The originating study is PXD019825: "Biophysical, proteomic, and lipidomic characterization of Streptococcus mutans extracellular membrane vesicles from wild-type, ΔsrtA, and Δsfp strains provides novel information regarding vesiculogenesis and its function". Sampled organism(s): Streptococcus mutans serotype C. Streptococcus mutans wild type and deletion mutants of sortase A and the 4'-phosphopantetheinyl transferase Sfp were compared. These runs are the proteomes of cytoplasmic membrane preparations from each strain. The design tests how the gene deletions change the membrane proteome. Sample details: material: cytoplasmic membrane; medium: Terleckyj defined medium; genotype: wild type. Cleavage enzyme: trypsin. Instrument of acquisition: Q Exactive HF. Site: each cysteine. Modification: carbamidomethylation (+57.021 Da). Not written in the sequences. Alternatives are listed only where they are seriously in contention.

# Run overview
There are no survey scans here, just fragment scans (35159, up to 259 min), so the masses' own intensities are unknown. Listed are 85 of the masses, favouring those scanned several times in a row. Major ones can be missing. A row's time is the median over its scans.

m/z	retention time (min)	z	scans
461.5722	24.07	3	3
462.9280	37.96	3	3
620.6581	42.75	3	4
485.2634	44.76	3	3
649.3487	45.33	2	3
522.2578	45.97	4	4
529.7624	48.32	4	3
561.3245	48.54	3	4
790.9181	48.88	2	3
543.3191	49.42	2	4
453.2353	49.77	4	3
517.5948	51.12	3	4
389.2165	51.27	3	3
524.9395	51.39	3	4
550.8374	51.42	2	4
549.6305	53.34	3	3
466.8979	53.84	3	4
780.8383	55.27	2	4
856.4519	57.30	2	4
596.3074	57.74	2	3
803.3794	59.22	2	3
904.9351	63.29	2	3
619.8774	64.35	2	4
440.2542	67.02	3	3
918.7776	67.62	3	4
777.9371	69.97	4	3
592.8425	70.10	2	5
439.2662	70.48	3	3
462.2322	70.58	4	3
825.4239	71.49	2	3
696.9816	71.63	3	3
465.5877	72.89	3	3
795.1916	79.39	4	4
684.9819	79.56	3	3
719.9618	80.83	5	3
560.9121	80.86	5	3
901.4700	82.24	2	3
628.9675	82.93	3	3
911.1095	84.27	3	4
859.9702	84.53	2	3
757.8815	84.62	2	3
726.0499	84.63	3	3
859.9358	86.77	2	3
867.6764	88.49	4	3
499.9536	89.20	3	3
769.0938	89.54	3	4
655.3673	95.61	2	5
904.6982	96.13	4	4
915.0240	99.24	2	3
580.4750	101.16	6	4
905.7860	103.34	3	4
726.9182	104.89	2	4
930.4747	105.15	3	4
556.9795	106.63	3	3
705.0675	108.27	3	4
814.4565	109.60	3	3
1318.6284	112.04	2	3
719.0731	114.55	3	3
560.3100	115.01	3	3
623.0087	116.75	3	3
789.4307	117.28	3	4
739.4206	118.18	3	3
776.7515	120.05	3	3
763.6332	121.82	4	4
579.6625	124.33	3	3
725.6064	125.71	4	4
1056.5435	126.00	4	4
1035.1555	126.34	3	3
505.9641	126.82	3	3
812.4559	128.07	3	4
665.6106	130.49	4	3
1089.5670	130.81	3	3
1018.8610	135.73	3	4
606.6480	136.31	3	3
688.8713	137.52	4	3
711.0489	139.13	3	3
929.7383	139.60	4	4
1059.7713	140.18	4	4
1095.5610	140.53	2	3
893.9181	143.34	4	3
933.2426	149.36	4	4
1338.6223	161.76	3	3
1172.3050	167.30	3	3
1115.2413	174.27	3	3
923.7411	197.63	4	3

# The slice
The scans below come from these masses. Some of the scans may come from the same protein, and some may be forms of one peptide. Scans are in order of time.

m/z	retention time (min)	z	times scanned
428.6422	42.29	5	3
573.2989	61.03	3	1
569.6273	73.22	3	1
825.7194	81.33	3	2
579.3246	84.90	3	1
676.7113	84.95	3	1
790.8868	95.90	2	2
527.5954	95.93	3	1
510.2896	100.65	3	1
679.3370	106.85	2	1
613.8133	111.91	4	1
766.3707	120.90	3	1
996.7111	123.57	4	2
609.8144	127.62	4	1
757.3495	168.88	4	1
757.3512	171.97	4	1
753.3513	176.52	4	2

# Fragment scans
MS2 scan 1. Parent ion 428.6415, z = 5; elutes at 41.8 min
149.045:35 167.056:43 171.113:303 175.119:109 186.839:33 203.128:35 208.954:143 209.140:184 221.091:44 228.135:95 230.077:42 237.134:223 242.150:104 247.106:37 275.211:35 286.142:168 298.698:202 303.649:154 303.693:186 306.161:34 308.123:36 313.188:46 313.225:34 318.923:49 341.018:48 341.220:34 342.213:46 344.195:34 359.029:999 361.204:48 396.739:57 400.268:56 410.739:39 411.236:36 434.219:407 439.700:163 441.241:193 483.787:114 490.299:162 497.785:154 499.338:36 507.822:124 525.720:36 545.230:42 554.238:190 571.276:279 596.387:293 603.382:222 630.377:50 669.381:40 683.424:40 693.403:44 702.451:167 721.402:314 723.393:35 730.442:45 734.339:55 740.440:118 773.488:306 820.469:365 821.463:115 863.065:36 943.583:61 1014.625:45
Rank 1: HVILSHHGLLEYGSPVRPK 99%
From: 3'-5' exoribonuclease YhaM family protein (IGS65_006085, A0AAX1K0H1)
Marked peaks: 209.140 -> a2, 237.134 -> b2, 298.698 -> y5++, 308.123 -> internal YGS, 342.213 -> y6++, 344.195 -> b6++, 400.268 -> y3, 441.241 -> b8++, 497.785 -> b9++, 499.338 -> y4, 596.387 -> y5, 669.381 -> b6-H2O, 683.424 -> y6, 740.440 -> y7
Apparently also in the isolation window: KHGIEGVVVIGGDGSYHGAMR, charge 5, m/z 428.62; its peaks: 175.119 -> y1, 306.161 -> y2, 434.219 -> y4, 571.276 -> y5, 721.402 -> b7, 734.339 -> y6, 820.469 -> b8

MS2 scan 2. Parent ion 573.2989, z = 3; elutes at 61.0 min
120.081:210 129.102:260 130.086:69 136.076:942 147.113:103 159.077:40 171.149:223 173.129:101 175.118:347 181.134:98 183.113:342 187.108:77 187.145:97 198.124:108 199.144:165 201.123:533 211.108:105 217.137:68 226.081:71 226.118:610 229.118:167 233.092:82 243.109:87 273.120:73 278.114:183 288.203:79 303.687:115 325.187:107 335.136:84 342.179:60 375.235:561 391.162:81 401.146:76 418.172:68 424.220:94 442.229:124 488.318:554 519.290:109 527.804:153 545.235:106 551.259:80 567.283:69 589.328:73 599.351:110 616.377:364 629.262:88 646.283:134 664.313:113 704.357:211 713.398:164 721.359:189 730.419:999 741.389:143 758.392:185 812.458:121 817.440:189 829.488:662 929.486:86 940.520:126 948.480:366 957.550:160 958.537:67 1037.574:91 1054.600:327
Rank 1: EVYNGTPQVNQISLR 99%
From: 3'-5' exoribonuclease YhaM family protein (IGS65_006085, A0AAX1K0H1)
Marked peaks: 136.076 -> Imm-Y, 159.077 -> internal GT, 175.118 -> y1, 198.124 -> internal PQ-CO, 201.123 -> a2, 211.108 -> b2-H2O, 226.118 -> internal PQ, 229.118 -> b2, 243.109 -> internal NQ, 273.120 -> internal NGT, 278.114 -> internal YN, 288.203 -> y2, 325.187 -> internal PQV, 335.136 -> internal YNG, 342.179 -> internal QVN, 375.235 -> y3, 488.318 -> y4, 519.290 -> y9-NH3++, 527.804 -> y9++, 545.235 -> b5-H2O, 567.283 -> internal PQVNQ, 599.351 -> y5-NH3, 616.377 -> y5, 646.283 -> b6-H2O, 713.398 -> y6-NH3, 730.419 -> y6, 812.458 -> y7-NH3, 829.488 -> y7, 940.520 -> y8-NH3, 957.550 -> y8, 1037.574 -> y9-NH3, 1054.600 -> y9

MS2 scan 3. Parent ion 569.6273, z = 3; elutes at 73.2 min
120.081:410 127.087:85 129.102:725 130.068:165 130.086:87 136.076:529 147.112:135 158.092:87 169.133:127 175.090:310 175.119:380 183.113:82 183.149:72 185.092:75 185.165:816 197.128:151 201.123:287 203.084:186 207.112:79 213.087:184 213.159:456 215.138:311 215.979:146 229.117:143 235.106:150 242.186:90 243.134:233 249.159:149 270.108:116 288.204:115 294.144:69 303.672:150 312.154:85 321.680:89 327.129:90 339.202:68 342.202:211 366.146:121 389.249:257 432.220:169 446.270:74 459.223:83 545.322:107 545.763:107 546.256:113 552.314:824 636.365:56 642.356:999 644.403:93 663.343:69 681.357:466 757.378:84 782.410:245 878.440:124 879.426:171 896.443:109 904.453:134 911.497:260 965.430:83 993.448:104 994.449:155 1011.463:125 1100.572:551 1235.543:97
Rank 1: VLELSGPDNTEYTIR 99%
From: 3'-5' exoribonuclease YhaM family protein (IGS65_006085, A0AAX1K0H1)
Marked peaks: 136.076 -> Imm-Y, 158.092 -> y1-NH3, 175.119 -> y1, 183.113 -> internal LS-H2O, 185.092 -> internal PD-CO, 185.165 -> a2, 197.128 -> internal TI-H2O, 201.123 -> internal LS, 213.087 -> internal PD, 213.159 -> b2, 215.138 -> internal TI, 243.134 -> internal LE, 270.108 -> internal GPD, 288.204 -> y2, 327.129 -> internal PDN, 342.202 -> b3, 389.249 -> y3, 545.763 -> y9-H2O++, 546.256 -> y9-NH3++, 552.314 -> y4, 663.343 -> y5-H2O, 681.357 -> y5, 782.410 -> y6, 878.440 -> y7-H2O, 879.426 -> y7-NH3, 896.443 -> y7, 994.449 -> y8-NH3, 1011.463 -> y8, 1235.543 -> y11-NH3
Apparently also in the isolation window: MAYLKPVFDPIQER, charge 3, m/z 569.64; its peaks: 203.084 -> b2, 366.146 -> b3, 432.220 -> y3, 642.356 -> y5, 757.378 -> y6, 904.453 -> y7, 1100.572 -> y9

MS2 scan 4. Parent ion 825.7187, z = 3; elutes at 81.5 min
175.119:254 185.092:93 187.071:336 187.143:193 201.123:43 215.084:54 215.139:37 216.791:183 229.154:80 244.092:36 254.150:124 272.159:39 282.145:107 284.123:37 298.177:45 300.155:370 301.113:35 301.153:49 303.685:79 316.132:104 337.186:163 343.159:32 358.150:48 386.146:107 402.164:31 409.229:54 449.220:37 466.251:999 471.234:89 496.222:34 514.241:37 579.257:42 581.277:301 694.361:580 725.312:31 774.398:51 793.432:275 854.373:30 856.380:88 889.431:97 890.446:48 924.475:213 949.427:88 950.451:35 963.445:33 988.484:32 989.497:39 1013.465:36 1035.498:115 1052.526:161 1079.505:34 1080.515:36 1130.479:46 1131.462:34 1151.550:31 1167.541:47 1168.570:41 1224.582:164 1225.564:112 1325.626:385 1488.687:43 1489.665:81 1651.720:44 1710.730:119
Rank 1: unknown
Seems to contain ions of: EGLM(ox)TTIHAYTGDQM(ox)VLDGPHR, charge 3, m/z 825.39; its peaks: 175.119 -> y1, 187.071 -> b2, 300.155 -> b3, 409.229 -> y3, 466.251 -> y4, 581.277 -> y5, 694.361 -> y6, 793.432 -> y7

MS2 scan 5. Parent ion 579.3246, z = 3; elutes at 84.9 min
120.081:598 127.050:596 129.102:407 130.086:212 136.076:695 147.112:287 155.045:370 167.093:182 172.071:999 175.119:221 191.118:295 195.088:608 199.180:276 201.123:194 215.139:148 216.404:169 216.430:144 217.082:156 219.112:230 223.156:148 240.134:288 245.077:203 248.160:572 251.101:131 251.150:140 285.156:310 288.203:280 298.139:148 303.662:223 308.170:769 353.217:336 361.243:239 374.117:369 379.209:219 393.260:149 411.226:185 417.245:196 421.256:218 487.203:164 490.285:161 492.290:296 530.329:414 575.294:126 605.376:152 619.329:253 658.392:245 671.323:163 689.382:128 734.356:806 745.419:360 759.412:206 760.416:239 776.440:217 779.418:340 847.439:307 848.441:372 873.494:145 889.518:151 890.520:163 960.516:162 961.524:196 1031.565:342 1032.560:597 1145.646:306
Rank 1: GNLIGHIALIDEEITK 99%
From: 3'-5' exoribonuclease YhaM family protein (IGS65_006085, A0AAX1K0H1)
Marked peaks: 129.102 -> y1-H2O, 130.086 -> y1-NH3, 147.112 -> y1, 155.045 -> b2-NH3, 172.071 -> b2, 248.160 -> y2, 285.156 -> b3, 308.170 -> internal IGH, 361.243 -> y3, 374.117 -> internal DEE, 379.209 -> internal GHIA, 421.256 -> internal LIGH, 487.203 -> internal IDEE, 490.285 -> y4, 575.294 -> b6-NH3, 619.329 -> y5, 734.356 -> y6, 759.412 -> b8-NH3, 776.440 -> b8, 847.439 -> y7, 889.518 -> b9, 890.520 -> b9 iso1, 960.516 -> y8, 961.524 -> y8 iso1, 1031.565 -> y9

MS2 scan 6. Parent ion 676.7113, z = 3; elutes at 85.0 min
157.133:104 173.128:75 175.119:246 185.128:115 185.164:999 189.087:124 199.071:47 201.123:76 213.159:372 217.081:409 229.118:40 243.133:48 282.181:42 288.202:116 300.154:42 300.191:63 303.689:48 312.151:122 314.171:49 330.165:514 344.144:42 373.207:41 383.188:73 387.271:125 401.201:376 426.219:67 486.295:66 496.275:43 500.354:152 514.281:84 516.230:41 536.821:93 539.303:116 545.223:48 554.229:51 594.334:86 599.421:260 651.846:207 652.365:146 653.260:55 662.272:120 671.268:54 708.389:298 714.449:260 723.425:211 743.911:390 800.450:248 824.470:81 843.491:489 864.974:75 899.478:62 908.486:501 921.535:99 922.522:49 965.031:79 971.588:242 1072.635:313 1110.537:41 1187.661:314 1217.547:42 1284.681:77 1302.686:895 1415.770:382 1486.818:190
Rank 1: VLSELAIDDTKEDVIVLR 99%
From: 3'-5' exoribonuclease YhaM family protein (IGS65_006085, A0AAX1K0H1)
Marked peaks: 157.133 -> internal LA-CO, 173.128 -> internal LS-CO, 175.119 -> y1, 185.128 -> internal LA, 185.164 -> a2, 189.087 -> internal SE-CO, 199.071 -> internal SE-H2O, 201.123 -> internal LS, 213.159 -> b2, 217.081 -> internal SE, 229.118 -> internal ID, 243.133 -> internal EL, 282.181 -> b3-H2O, 288.202 -> y2, 300.154 -> internal AID, 300.191 -> b3, 314.171 -> internal ELA, 330.165 -> internal LSE, 344.144 -> internal IDD, 387.271 -> y3, 401.201 -> internal SELA, 486.295 -> y8++, 500.354 -> y4, 536.821 -> y9++, 594.334 -> y10++, 599.421 -> y5, 651.846 -> y11++, 708.389 -> y12++, 714.449 -> y6, 743.911 -> y13++, 800.450 -> y14++, 843.491 -> y7, 864.974 -> y15++, 899.478 -> y16-H2O++, 908.486 -> y16++, 965.031 -> y17++, 971.588 -> y8, 1072.635 -> y9, 1187.661 -> y10, 1284.681 -> y11-H2O, 1302.686 -> y11, 1415.770 -> y12, 1486.818 -> y13

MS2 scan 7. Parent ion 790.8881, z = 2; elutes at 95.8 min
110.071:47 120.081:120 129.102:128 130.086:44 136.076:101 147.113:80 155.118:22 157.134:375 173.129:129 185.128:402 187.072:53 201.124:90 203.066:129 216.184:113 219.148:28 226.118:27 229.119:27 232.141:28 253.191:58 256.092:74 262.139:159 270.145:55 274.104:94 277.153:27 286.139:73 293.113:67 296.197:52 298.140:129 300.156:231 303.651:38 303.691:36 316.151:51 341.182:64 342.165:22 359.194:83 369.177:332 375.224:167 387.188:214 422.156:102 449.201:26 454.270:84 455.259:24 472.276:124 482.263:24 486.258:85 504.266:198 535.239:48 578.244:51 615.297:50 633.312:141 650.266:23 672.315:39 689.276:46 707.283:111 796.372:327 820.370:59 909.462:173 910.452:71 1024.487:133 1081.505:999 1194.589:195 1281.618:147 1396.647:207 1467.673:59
Rank 1: LADSIGDIYEELDK 99%
From: 3'-5' exoribonuclease YhaM family protein (IGS65_006085, A0AAX1K0H1)
Marked peaks: 129.102 -> y1-H2O, 130.086 -> y1-NH3, 136.076 -> Imm-Y, 147.113 -> y1, 157.134 -> a2, 173.129 -> internal SI-CO, 185.128 -> b2, 187.072 -> internal AD, 201.124 -> internal SI, 203.066 -> internal DS, 229.119 -> internal DI, 256.092 -> internal ADS-H2O, 262.139 -> y2, 274.104 -> internal ADS, 277.153 -> internal IY, 286.139 -> internal IGD, 293.113 -> internal YE, 298.140 -> internal DSI-H2O, 300.156 -> b3, 316.151 -> internal DSI, 359.194 -> a4, 369.177 -> b4-H2O, 375.224 -> y3, 387.188 -> b4, 422.156 -> internal YEE, 449.201 -> internal GDIY, 482.263 -> b5-H2O, 486.258 -> y4-H2O, 504.266 -> y4, 535.239 -> internal IYEE, 615.297 -> y5-H2O, 633.312 -> y5, 672.315 -> b7, 796.372 -> y6, 909.462 -> y7, 1024.487 -> y8, 1081.505 -> y9, 1194.589 -> y10, 1281.618 -> y11, 1396.647 -> y12, 1467.673 -> y13

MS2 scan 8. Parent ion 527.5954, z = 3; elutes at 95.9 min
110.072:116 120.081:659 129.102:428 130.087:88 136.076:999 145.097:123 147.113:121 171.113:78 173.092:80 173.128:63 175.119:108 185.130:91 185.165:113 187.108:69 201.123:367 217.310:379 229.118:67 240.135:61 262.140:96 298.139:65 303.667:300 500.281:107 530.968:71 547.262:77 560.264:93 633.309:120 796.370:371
Same neutral mass as scan 7, at another charge and at about the same time. Recurring here: that scan's b2, y1, y2, y5 and y6.
Rank 1: LADSIGDIYEELDK 90%
From: 3'-5' exoribonuclease YhaM family protein (IGS65_006085, A0AAX1K0H1)
Marked peaks: 129.102 -> y1-H2O, 130.087 -> y1-NH3, 136.076 -> Imm-Y, 147.113 -> y1, 185.130 -> b2, 262.140 -> y2, 500.281 -> b5, 633.309 -> y5, 796.370 -> y6

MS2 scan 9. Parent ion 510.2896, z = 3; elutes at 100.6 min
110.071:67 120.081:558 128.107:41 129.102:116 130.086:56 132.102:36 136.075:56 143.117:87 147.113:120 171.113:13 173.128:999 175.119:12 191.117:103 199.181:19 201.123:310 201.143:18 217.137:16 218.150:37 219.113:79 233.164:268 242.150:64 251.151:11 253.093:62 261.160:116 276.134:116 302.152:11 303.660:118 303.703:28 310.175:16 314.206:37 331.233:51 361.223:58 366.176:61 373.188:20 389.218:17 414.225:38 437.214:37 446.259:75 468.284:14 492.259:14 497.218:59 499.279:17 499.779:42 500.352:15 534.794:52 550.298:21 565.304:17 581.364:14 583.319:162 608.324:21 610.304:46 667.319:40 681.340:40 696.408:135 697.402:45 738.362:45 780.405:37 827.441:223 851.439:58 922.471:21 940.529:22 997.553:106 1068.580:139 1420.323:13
Rank 1: SLLFAGIMLHDLAK 99%
From: 3'-5' exoribonuclease YhaM family protein (IGS65_006085, A0AAX1K0H1)
Marked peaks: 110.071 -> Imm-H, 120.081 -> Imm-F, 129.102 -> y1-H2O, 130.086 -> y1-NH3, 143.117 -> internal GI-CO, 147.113 -> y1, 171.113 -> internal GI, 173.128 -> a2, 191.117 -> internal FA-CO, 201.123 -> b2, 218.150 -> y2, 219.113 -> internal FA, 233.164 -> internal LF-CO, 242.150 -> internal AGI, 251.151 -> internal LH, 253.093 -> internal HD, 261.160 -> internal LF, 276.134 -> internal FAG, 302.152 -> internal GIM, 314.206 -> b3, 331.233 -> y3, 366.176 -> internal LHD, 373.188 -> internal AGIM, 389.218 -> internal LFAG, 414.225 -> y7++, 437.214 -> internal HDLA, 446.259 -> y4, 497.218 -> internal MLHD, 499.279 -> y9++, 534.794 -> y10++, 565.304 -> y5-H2O, 583.319 -> y5, 608.324 -> y11++, 696.408 -> y6, 827.441 -> y7, 940.529 -> y8, 997.553 -> y9, 1068.580 -> y10

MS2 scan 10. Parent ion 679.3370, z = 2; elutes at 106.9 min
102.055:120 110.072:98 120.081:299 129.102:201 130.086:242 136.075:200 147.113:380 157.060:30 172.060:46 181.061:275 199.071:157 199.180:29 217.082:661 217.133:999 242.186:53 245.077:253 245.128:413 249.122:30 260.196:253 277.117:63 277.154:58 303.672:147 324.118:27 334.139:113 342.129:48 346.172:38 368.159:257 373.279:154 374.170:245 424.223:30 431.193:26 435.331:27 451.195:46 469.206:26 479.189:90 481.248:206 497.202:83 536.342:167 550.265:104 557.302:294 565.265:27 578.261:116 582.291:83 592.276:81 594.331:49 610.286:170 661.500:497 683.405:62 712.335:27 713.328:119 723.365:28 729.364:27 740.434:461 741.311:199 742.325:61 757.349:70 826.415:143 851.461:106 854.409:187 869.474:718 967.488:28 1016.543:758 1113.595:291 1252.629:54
Rank 1: DEPFEGFYLIK 99%
From: 3'-5' exoribonuclease YhaM family protein (IGS65_006085, A0AAX1K0H1)
Marked peaks: 102.055 -> Imm-E, 120.081 -> Imm-F, 129.102 -> y1-H2O, 130.086 -> y1-NH3, 136.075 -> Imm-Y, 147.113 -> y1, 217.082 -> a2, 217.133 -> internal PF-CO, 242.186 -> y2-H2O, 245.077 -> b2, 245.128 -> internal PF, 249.122 -> internal FE-CO, 260.196 -> y2, 277.117 -> internal FE, 277.154 -> internal YL, 324.118 -> b3-H2O, 334.139 -> internal FEG, 342.129 -> b3, 368.159 -> internal GFY, 373.279 -> y3, 374.170 -> internal EPF, 424.223 -> internal FYL, 431.193 -> internal PFEG, 497.202 -> internal EGFY, 536.342 -> y4, 557.302 -> y9++, 578.261 -> internal PFEGF, 683.405 -> y5, 740.434 -> y6, 851.461 -> y7-H2O, 869.474 -> y7, 1016.543 -> y8, 1113.595 -> y9

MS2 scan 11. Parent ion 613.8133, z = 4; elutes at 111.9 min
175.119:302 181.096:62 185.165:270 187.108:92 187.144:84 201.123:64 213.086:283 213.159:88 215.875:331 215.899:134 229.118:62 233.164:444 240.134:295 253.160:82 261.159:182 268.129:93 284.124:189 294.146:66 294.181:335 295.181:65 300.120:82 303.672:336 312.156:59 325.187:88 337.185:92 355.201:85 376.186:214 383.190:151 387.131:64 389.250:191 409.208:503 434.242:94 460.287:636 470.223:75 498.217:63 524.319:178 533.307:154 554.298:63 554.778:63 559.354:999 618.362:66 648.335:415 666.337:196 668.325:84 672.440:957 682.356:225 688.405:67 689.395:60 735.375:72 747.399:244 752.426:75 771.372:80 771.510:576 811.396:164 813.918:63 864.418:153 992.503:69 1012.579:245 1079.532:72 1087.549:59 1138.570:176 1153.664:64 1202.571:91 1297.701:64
Rank 1: EKPPVDVEEVKDYLEQM(ox)LFK 90%
From: 3'-5' exoribonuclease YhaM family protein (IGS65_006085, A0AAX1K0H1)
Marked peaks: 240.134 -> b2-H2O, 294.181 -> y2, 312.156 -> internal PVD, 337.185 -> b3-H2O, 355.201 -> b3, 409.208 -> internal PPVD, 434.242 -> b4-H2O, 533.307 -> b5-H2O, 554.298 -> y4, 618.362 -> y5-CH4SO, 648.335 -> b6-H2O, 666.337 -> b6, 682.356 -> y5, 747.399 -> b7-H2O, 771.372 -> y12-NH3++, 811.396 -> y6, 1087.549 -> y8, 1138.570 -> y9-CH4SO, 1202.571 -> y9
Apparently also in the isolation window: FLDIKAPNLPTSPDAVVIVATIR, charge 4, m/z 613.35; its peaks: 175.119 -> y1, 261.159 -> b2, 376.186 -> b3, 389.250 -> y3, 460.287 -> y4, 559.354 -> y5, 672.440 -> y6, 771.510 -> y7, 1012.579 -> b9, 1297.701 -> b12

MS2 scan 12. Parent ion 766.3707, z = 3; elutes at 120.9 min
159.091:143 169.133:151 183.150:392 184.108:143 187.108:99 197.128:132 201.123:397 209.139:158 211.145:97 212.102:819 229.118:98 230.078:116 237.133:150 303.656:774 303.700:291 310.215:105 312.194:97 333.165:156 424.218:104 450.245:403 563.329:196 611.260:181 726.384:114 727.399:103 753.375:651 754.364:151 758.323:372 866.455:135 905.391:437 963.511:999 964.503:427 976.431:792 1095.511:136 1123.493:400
Rank 1: DIMNHFFAFPNPITLDNYK 99%
From: Multiple sugar-binding transport system permease protein MsmG (msmG, Q00751)
Marked peaks: 183.150 -> internal PI-CO, 184.108 -> internal PN-CO, 201.123 -> a2, 211.145 -> internal PI, 212.102 -> internal PN, 229.118 -> b2, 230.078 -> internal DN, 312.194 -> internal PIT, 424.218 -> y3, 611.260 -> b5, 753.375 -> y6, 758.323 -> b6, 866.455 -> y7, 905.391 -> b7, 963.511 -> y8, 976.431 -> b8, 1095.511 -> a9, 1123.493 -> b9

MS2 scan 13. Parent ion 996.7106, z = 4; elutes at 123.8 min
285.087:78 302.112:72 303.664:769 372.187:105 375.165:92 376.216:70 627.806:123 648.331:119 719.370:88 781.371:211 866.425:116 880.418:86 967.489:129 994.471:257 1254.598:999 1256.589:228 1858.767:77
Rank 1: AGKDYLAFTFQDDSGEISGNLWDAQPYNVEEFTAGK 90%
From: 3'-5' exoribonuclease YhaM family protein (IGS65_006085, A0AAX1K0H1)
Marked peaks: 302.112 -> internal WD, 372.187 -> b4, 375.165 -> internal PYN, 376.216 -> y4, 627.806 -> y11++, 648.331 -> b6, 719.370 -> b7, 781.371 -> y7, 866.425 -> b8, 967.489 -> b9, 994.471 -> y9, 1254.598 -> y11, 1256.589 -> y23++

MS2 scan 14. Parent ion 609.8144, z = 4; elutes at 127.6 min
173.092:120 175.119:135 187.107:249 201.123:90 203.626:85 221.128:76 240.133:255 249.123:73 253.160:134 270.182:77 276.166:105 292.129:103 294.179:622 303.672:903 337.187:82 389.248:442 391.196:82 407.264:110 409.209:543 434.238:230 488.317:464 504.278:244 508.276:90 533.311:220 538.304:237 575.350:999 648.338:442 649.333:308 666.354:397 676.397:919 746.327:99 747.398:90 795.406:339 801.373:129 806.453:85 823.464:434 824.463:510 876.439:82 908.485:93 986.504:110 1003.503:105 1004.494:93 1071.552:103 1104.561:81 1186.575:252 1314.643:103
Compared with scan 11, the neutral mass is about 16.00 Da lighter. The peaks in common include scan 11's y2. Shifted by that mass: scan 11's y4 to 538.304, y6 to 795.406, y8 to 1071.552, y9 to 1186.575.
Rank 1: EKPPVDVEEVKDYLEQMLFK 90%
From: 3'-5' exoribonuclease YhaM family protein (IGS65_006085, A0AAX1K0H1)
Marked peaks: 240.133 -> b2-H2O, 276.166 -> b5++, 294.179 -> y2, 337.187 -> b3-H2O, 407.264 -> y3, 409.209 -> internal PPVD, 434.238 -> b4-H2O, 508.276 -> internal PPVDV, 533.311 -> b5-H2O, 538.304 -> y4, 648.338 -> b6-H2O, 649.333 -> y5-NH3, 666.354 -> b6, 747.398 -> b7-H2O, 795.406 -> y6, 876.439 -> b8-H2O, 908.485 -> y7, 1071.552 -> y8, 1104.561 -> b10-H2O, 1186.575 -> y9
Apparently also in the isolation window: EADIKFDLAFTSVLTR, charge 3, m/z 609.33; its peaks: 175.119 -> y1, 389.248 -> y3, 488.317 -> y4, 575.350 -> y5, 676.397 -> y6, 823.464 -> y7, 1003.503 -> b9

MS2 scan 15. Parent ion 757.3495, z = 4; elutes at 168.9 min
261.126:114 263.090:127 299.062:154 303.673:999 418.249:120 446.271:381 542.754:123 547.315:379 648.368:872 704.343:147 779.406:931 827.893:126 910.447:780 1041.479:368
Rank 1: IM(ox)EAEIIHMIDNIDAEMMMMTTALSR 75% or IMEAEIIHM(ox)IDNIDAEMMMMTTALSR 10%
From: 3'-5' exoribonuclease YhaM family protein (IGS65_006085, A0AAX1K0H1)
Marked peaks (first sequence): 261.126 -> b2, 263.090 -> internal MM, 446.271 -> y4, 547.315 -> y5, 648.368 -> y6, 779.406 -> y7, 827.893 -> b14++, 910.447 -> y8, 1041.479 -> y9

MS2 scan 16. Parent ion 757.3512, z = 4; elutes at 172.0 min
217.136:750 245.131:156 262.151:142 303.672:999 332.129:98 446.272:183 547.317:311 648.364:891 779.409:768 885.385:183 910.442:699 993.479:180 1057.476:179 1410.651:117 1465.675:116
Rank 1: IMEAEIIHMIDNIDAEMM(ox)MMTTALSR 85%
From: 3'-5' exoribonuclease YhaM family protein (IGS65_006085, A0AAX1K0H1)
Marked peaks: 217.136 -> a2, 245.131 -> b2, 262.151 -> y2, 332.129 -> internal MEA, 446.272 -> y4, 547.317 -> y5, 648.364 -> y6, 779.409 -> y7, 910.442 -> y8, 993.479 -> y9-CH4SO, 1057.476 -> y9, 1410.651 -> b12

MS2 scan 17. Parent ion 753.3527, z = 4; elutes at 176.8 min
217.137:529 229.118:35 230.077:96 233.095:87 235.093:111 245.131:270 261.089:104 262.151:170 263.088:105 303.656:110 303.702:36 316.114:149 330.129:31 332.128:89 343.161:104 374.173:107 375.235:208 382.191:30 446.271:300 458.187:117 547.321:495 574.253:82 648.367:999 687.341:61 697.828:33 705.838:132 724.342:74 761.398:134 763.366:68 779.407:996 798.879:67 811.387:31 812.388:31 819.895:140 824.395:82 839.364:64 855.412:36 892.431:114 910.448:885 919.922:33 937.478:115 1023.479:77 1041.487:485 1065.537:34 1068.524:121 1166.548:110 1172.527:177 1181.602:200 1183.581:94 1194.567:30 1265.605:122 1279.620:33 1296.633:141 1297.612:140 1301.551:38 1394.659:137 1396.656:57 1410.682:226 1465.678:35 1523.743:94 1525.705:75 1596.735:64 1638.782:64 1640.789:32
Against scan 16, this peptide measures about 15.99 Da lighter. Shared peaks include scan 16's b2, b12, y2, y4, y5, y6, y7 and y8. Shifted by that mass: scan 16's y9 to 1041.487.
Rank 1: IMEAEIIHMIDNIDAEMMMMTTALSR 99%
From: 3'-5' exoribonuclease YhaM family protein (IGS65_006085, A0AAX1K0H1)
Marked peaks: 217.137 -> a2, 229.118 -> internal ID, 230.077 -> internal DN, 233.095 -> internal MT, 235.093 -> internal MM-CO, 245.131 -> b2, 261.089 -> internal ME, 262.151 -> y2, 263.088 -> internal MM, 316.114 -> internal DAE, 330.129 -> internal EAE, 332.128 -> internal MEA, 343.161 -> internal IDN, 374.173 -> b3, 375.235 -> y3, 382.191 -> internal IHM, 446.271 -> y4, 458.187 -> internal DNID, 547.321 -> y5, 574.253 -> b5, 648.367 -> y6, 687.341 -> b6, 705.838 -> b12++, 761.398 -> y7-H2O, 779.407 -> y7, 811.387 -> b14-NH3++, 819.895 -> b14++, 855.412 -> b15++, 892.431 -> y8-H2O, 910.448 -> y8, 937.478 -> b8, 1023.479 -> y9-H2O, 1041.487 -> y9, 1068.524 -> b9, 1172.527 -> y10, 1181.602 -> b10, 1296.633 -> b11, 1410.682 -> b12, 1523.743 -> b13, 1638.782 -> b14

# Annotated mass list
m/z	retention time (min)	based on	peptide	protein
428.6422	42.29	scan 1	HVILSHHGLLEYGSPVRPK	3'-5' exoribonuclease YhaM family protein (A0AAX1K0H1)
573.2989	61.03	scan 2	EVYNGTPQVNQISLR	3'-5' exoribonuclease YhaM family protein (A0AAX1K0H1)
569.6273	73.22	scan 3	VLELSGPDNTEYTIR	3'-5' exoribonuclease YhaM family protein (A0AAX1K0H1)
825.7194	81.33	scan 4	no label	-
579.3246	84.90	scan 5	GNLIGHIALIDEEITK	3'-5' exoribonuclease YhaM family protein (A0AAX1K0H1)
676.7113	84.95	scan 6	VLSELAIDDTKEDVIVLR	3'-5' exoribonuclease YhaM family protein (A0AAX1K0H1)
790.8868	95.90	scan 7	LADSIGDIYEELDK	3'-5' exoribonuclease YhaM family protein (A0AAX1K0H1)
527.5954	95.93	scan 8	LADSIGDIYEELDK	3'-5' exoribonuclease YhaM family protein (A0AAX1K0H1)
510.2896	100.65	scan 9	SLLFAGIMLHDLAK	3'-5' exoribonuclease YhaM family protein (A0AAX1K0H1)
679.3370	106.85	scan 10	DEPFEGFYLIK	3'-5' exoribonuclease YhaM family protein (A0AAX1K0H1)
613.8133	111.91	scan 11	EKPPVDVEEVKDYLEQM(ox)LFK	3'-5' exoribonuclease YhaM family protein (A0AAX1K0H1)
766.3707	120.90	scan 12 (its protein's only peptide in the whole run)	DIMNHFFAFPNPITLDNYK	msmG (rests on one peptide)
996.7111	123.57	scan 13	AGKDYLAFTFQDDSGEISGNLWDAQPYNVEEFTAGK	3'-5' exoribonuclease YhaM family protein (A0AAX1K0H1)
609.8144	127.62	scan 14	EKPPVDVEEVKDYLEQMLFK	3'-5' exoribonuclease YhaM family protein (A0AAX1K0H1)
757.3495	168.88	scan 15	IM(ox)EAEIIHMIDNIDAEMMMMTTALSR (site uncertain)	3'-5' exoribonuclease YhaM family protein (A0AAX1K0H1)
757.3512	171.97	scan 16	IMEAEIIHMIDNIDAEMM(ox)MMTTALSR	3'-5' exoribonuclease YhaM family protein (A0AAX1K0H1)
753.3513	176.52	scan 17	IMEAEIIHMIDNIDAEMMMMTTALSR	3'-5' exoribonuclease YhaM family protein (A0AAX1K0H1)

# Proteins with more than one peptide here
- Scans 1, 2, 3, 5, 6, 7, 8, 9, 10, 11, 13, 14, 15, 16 and 17: 11 peptides of 3'-5' exoribonuclease YhaM family protein (IGS65_006085, A0AAX1K0H1). These scans cover residues 9-19, 28-63, 72-86, 101-120 and 168-289 of its 322 residues.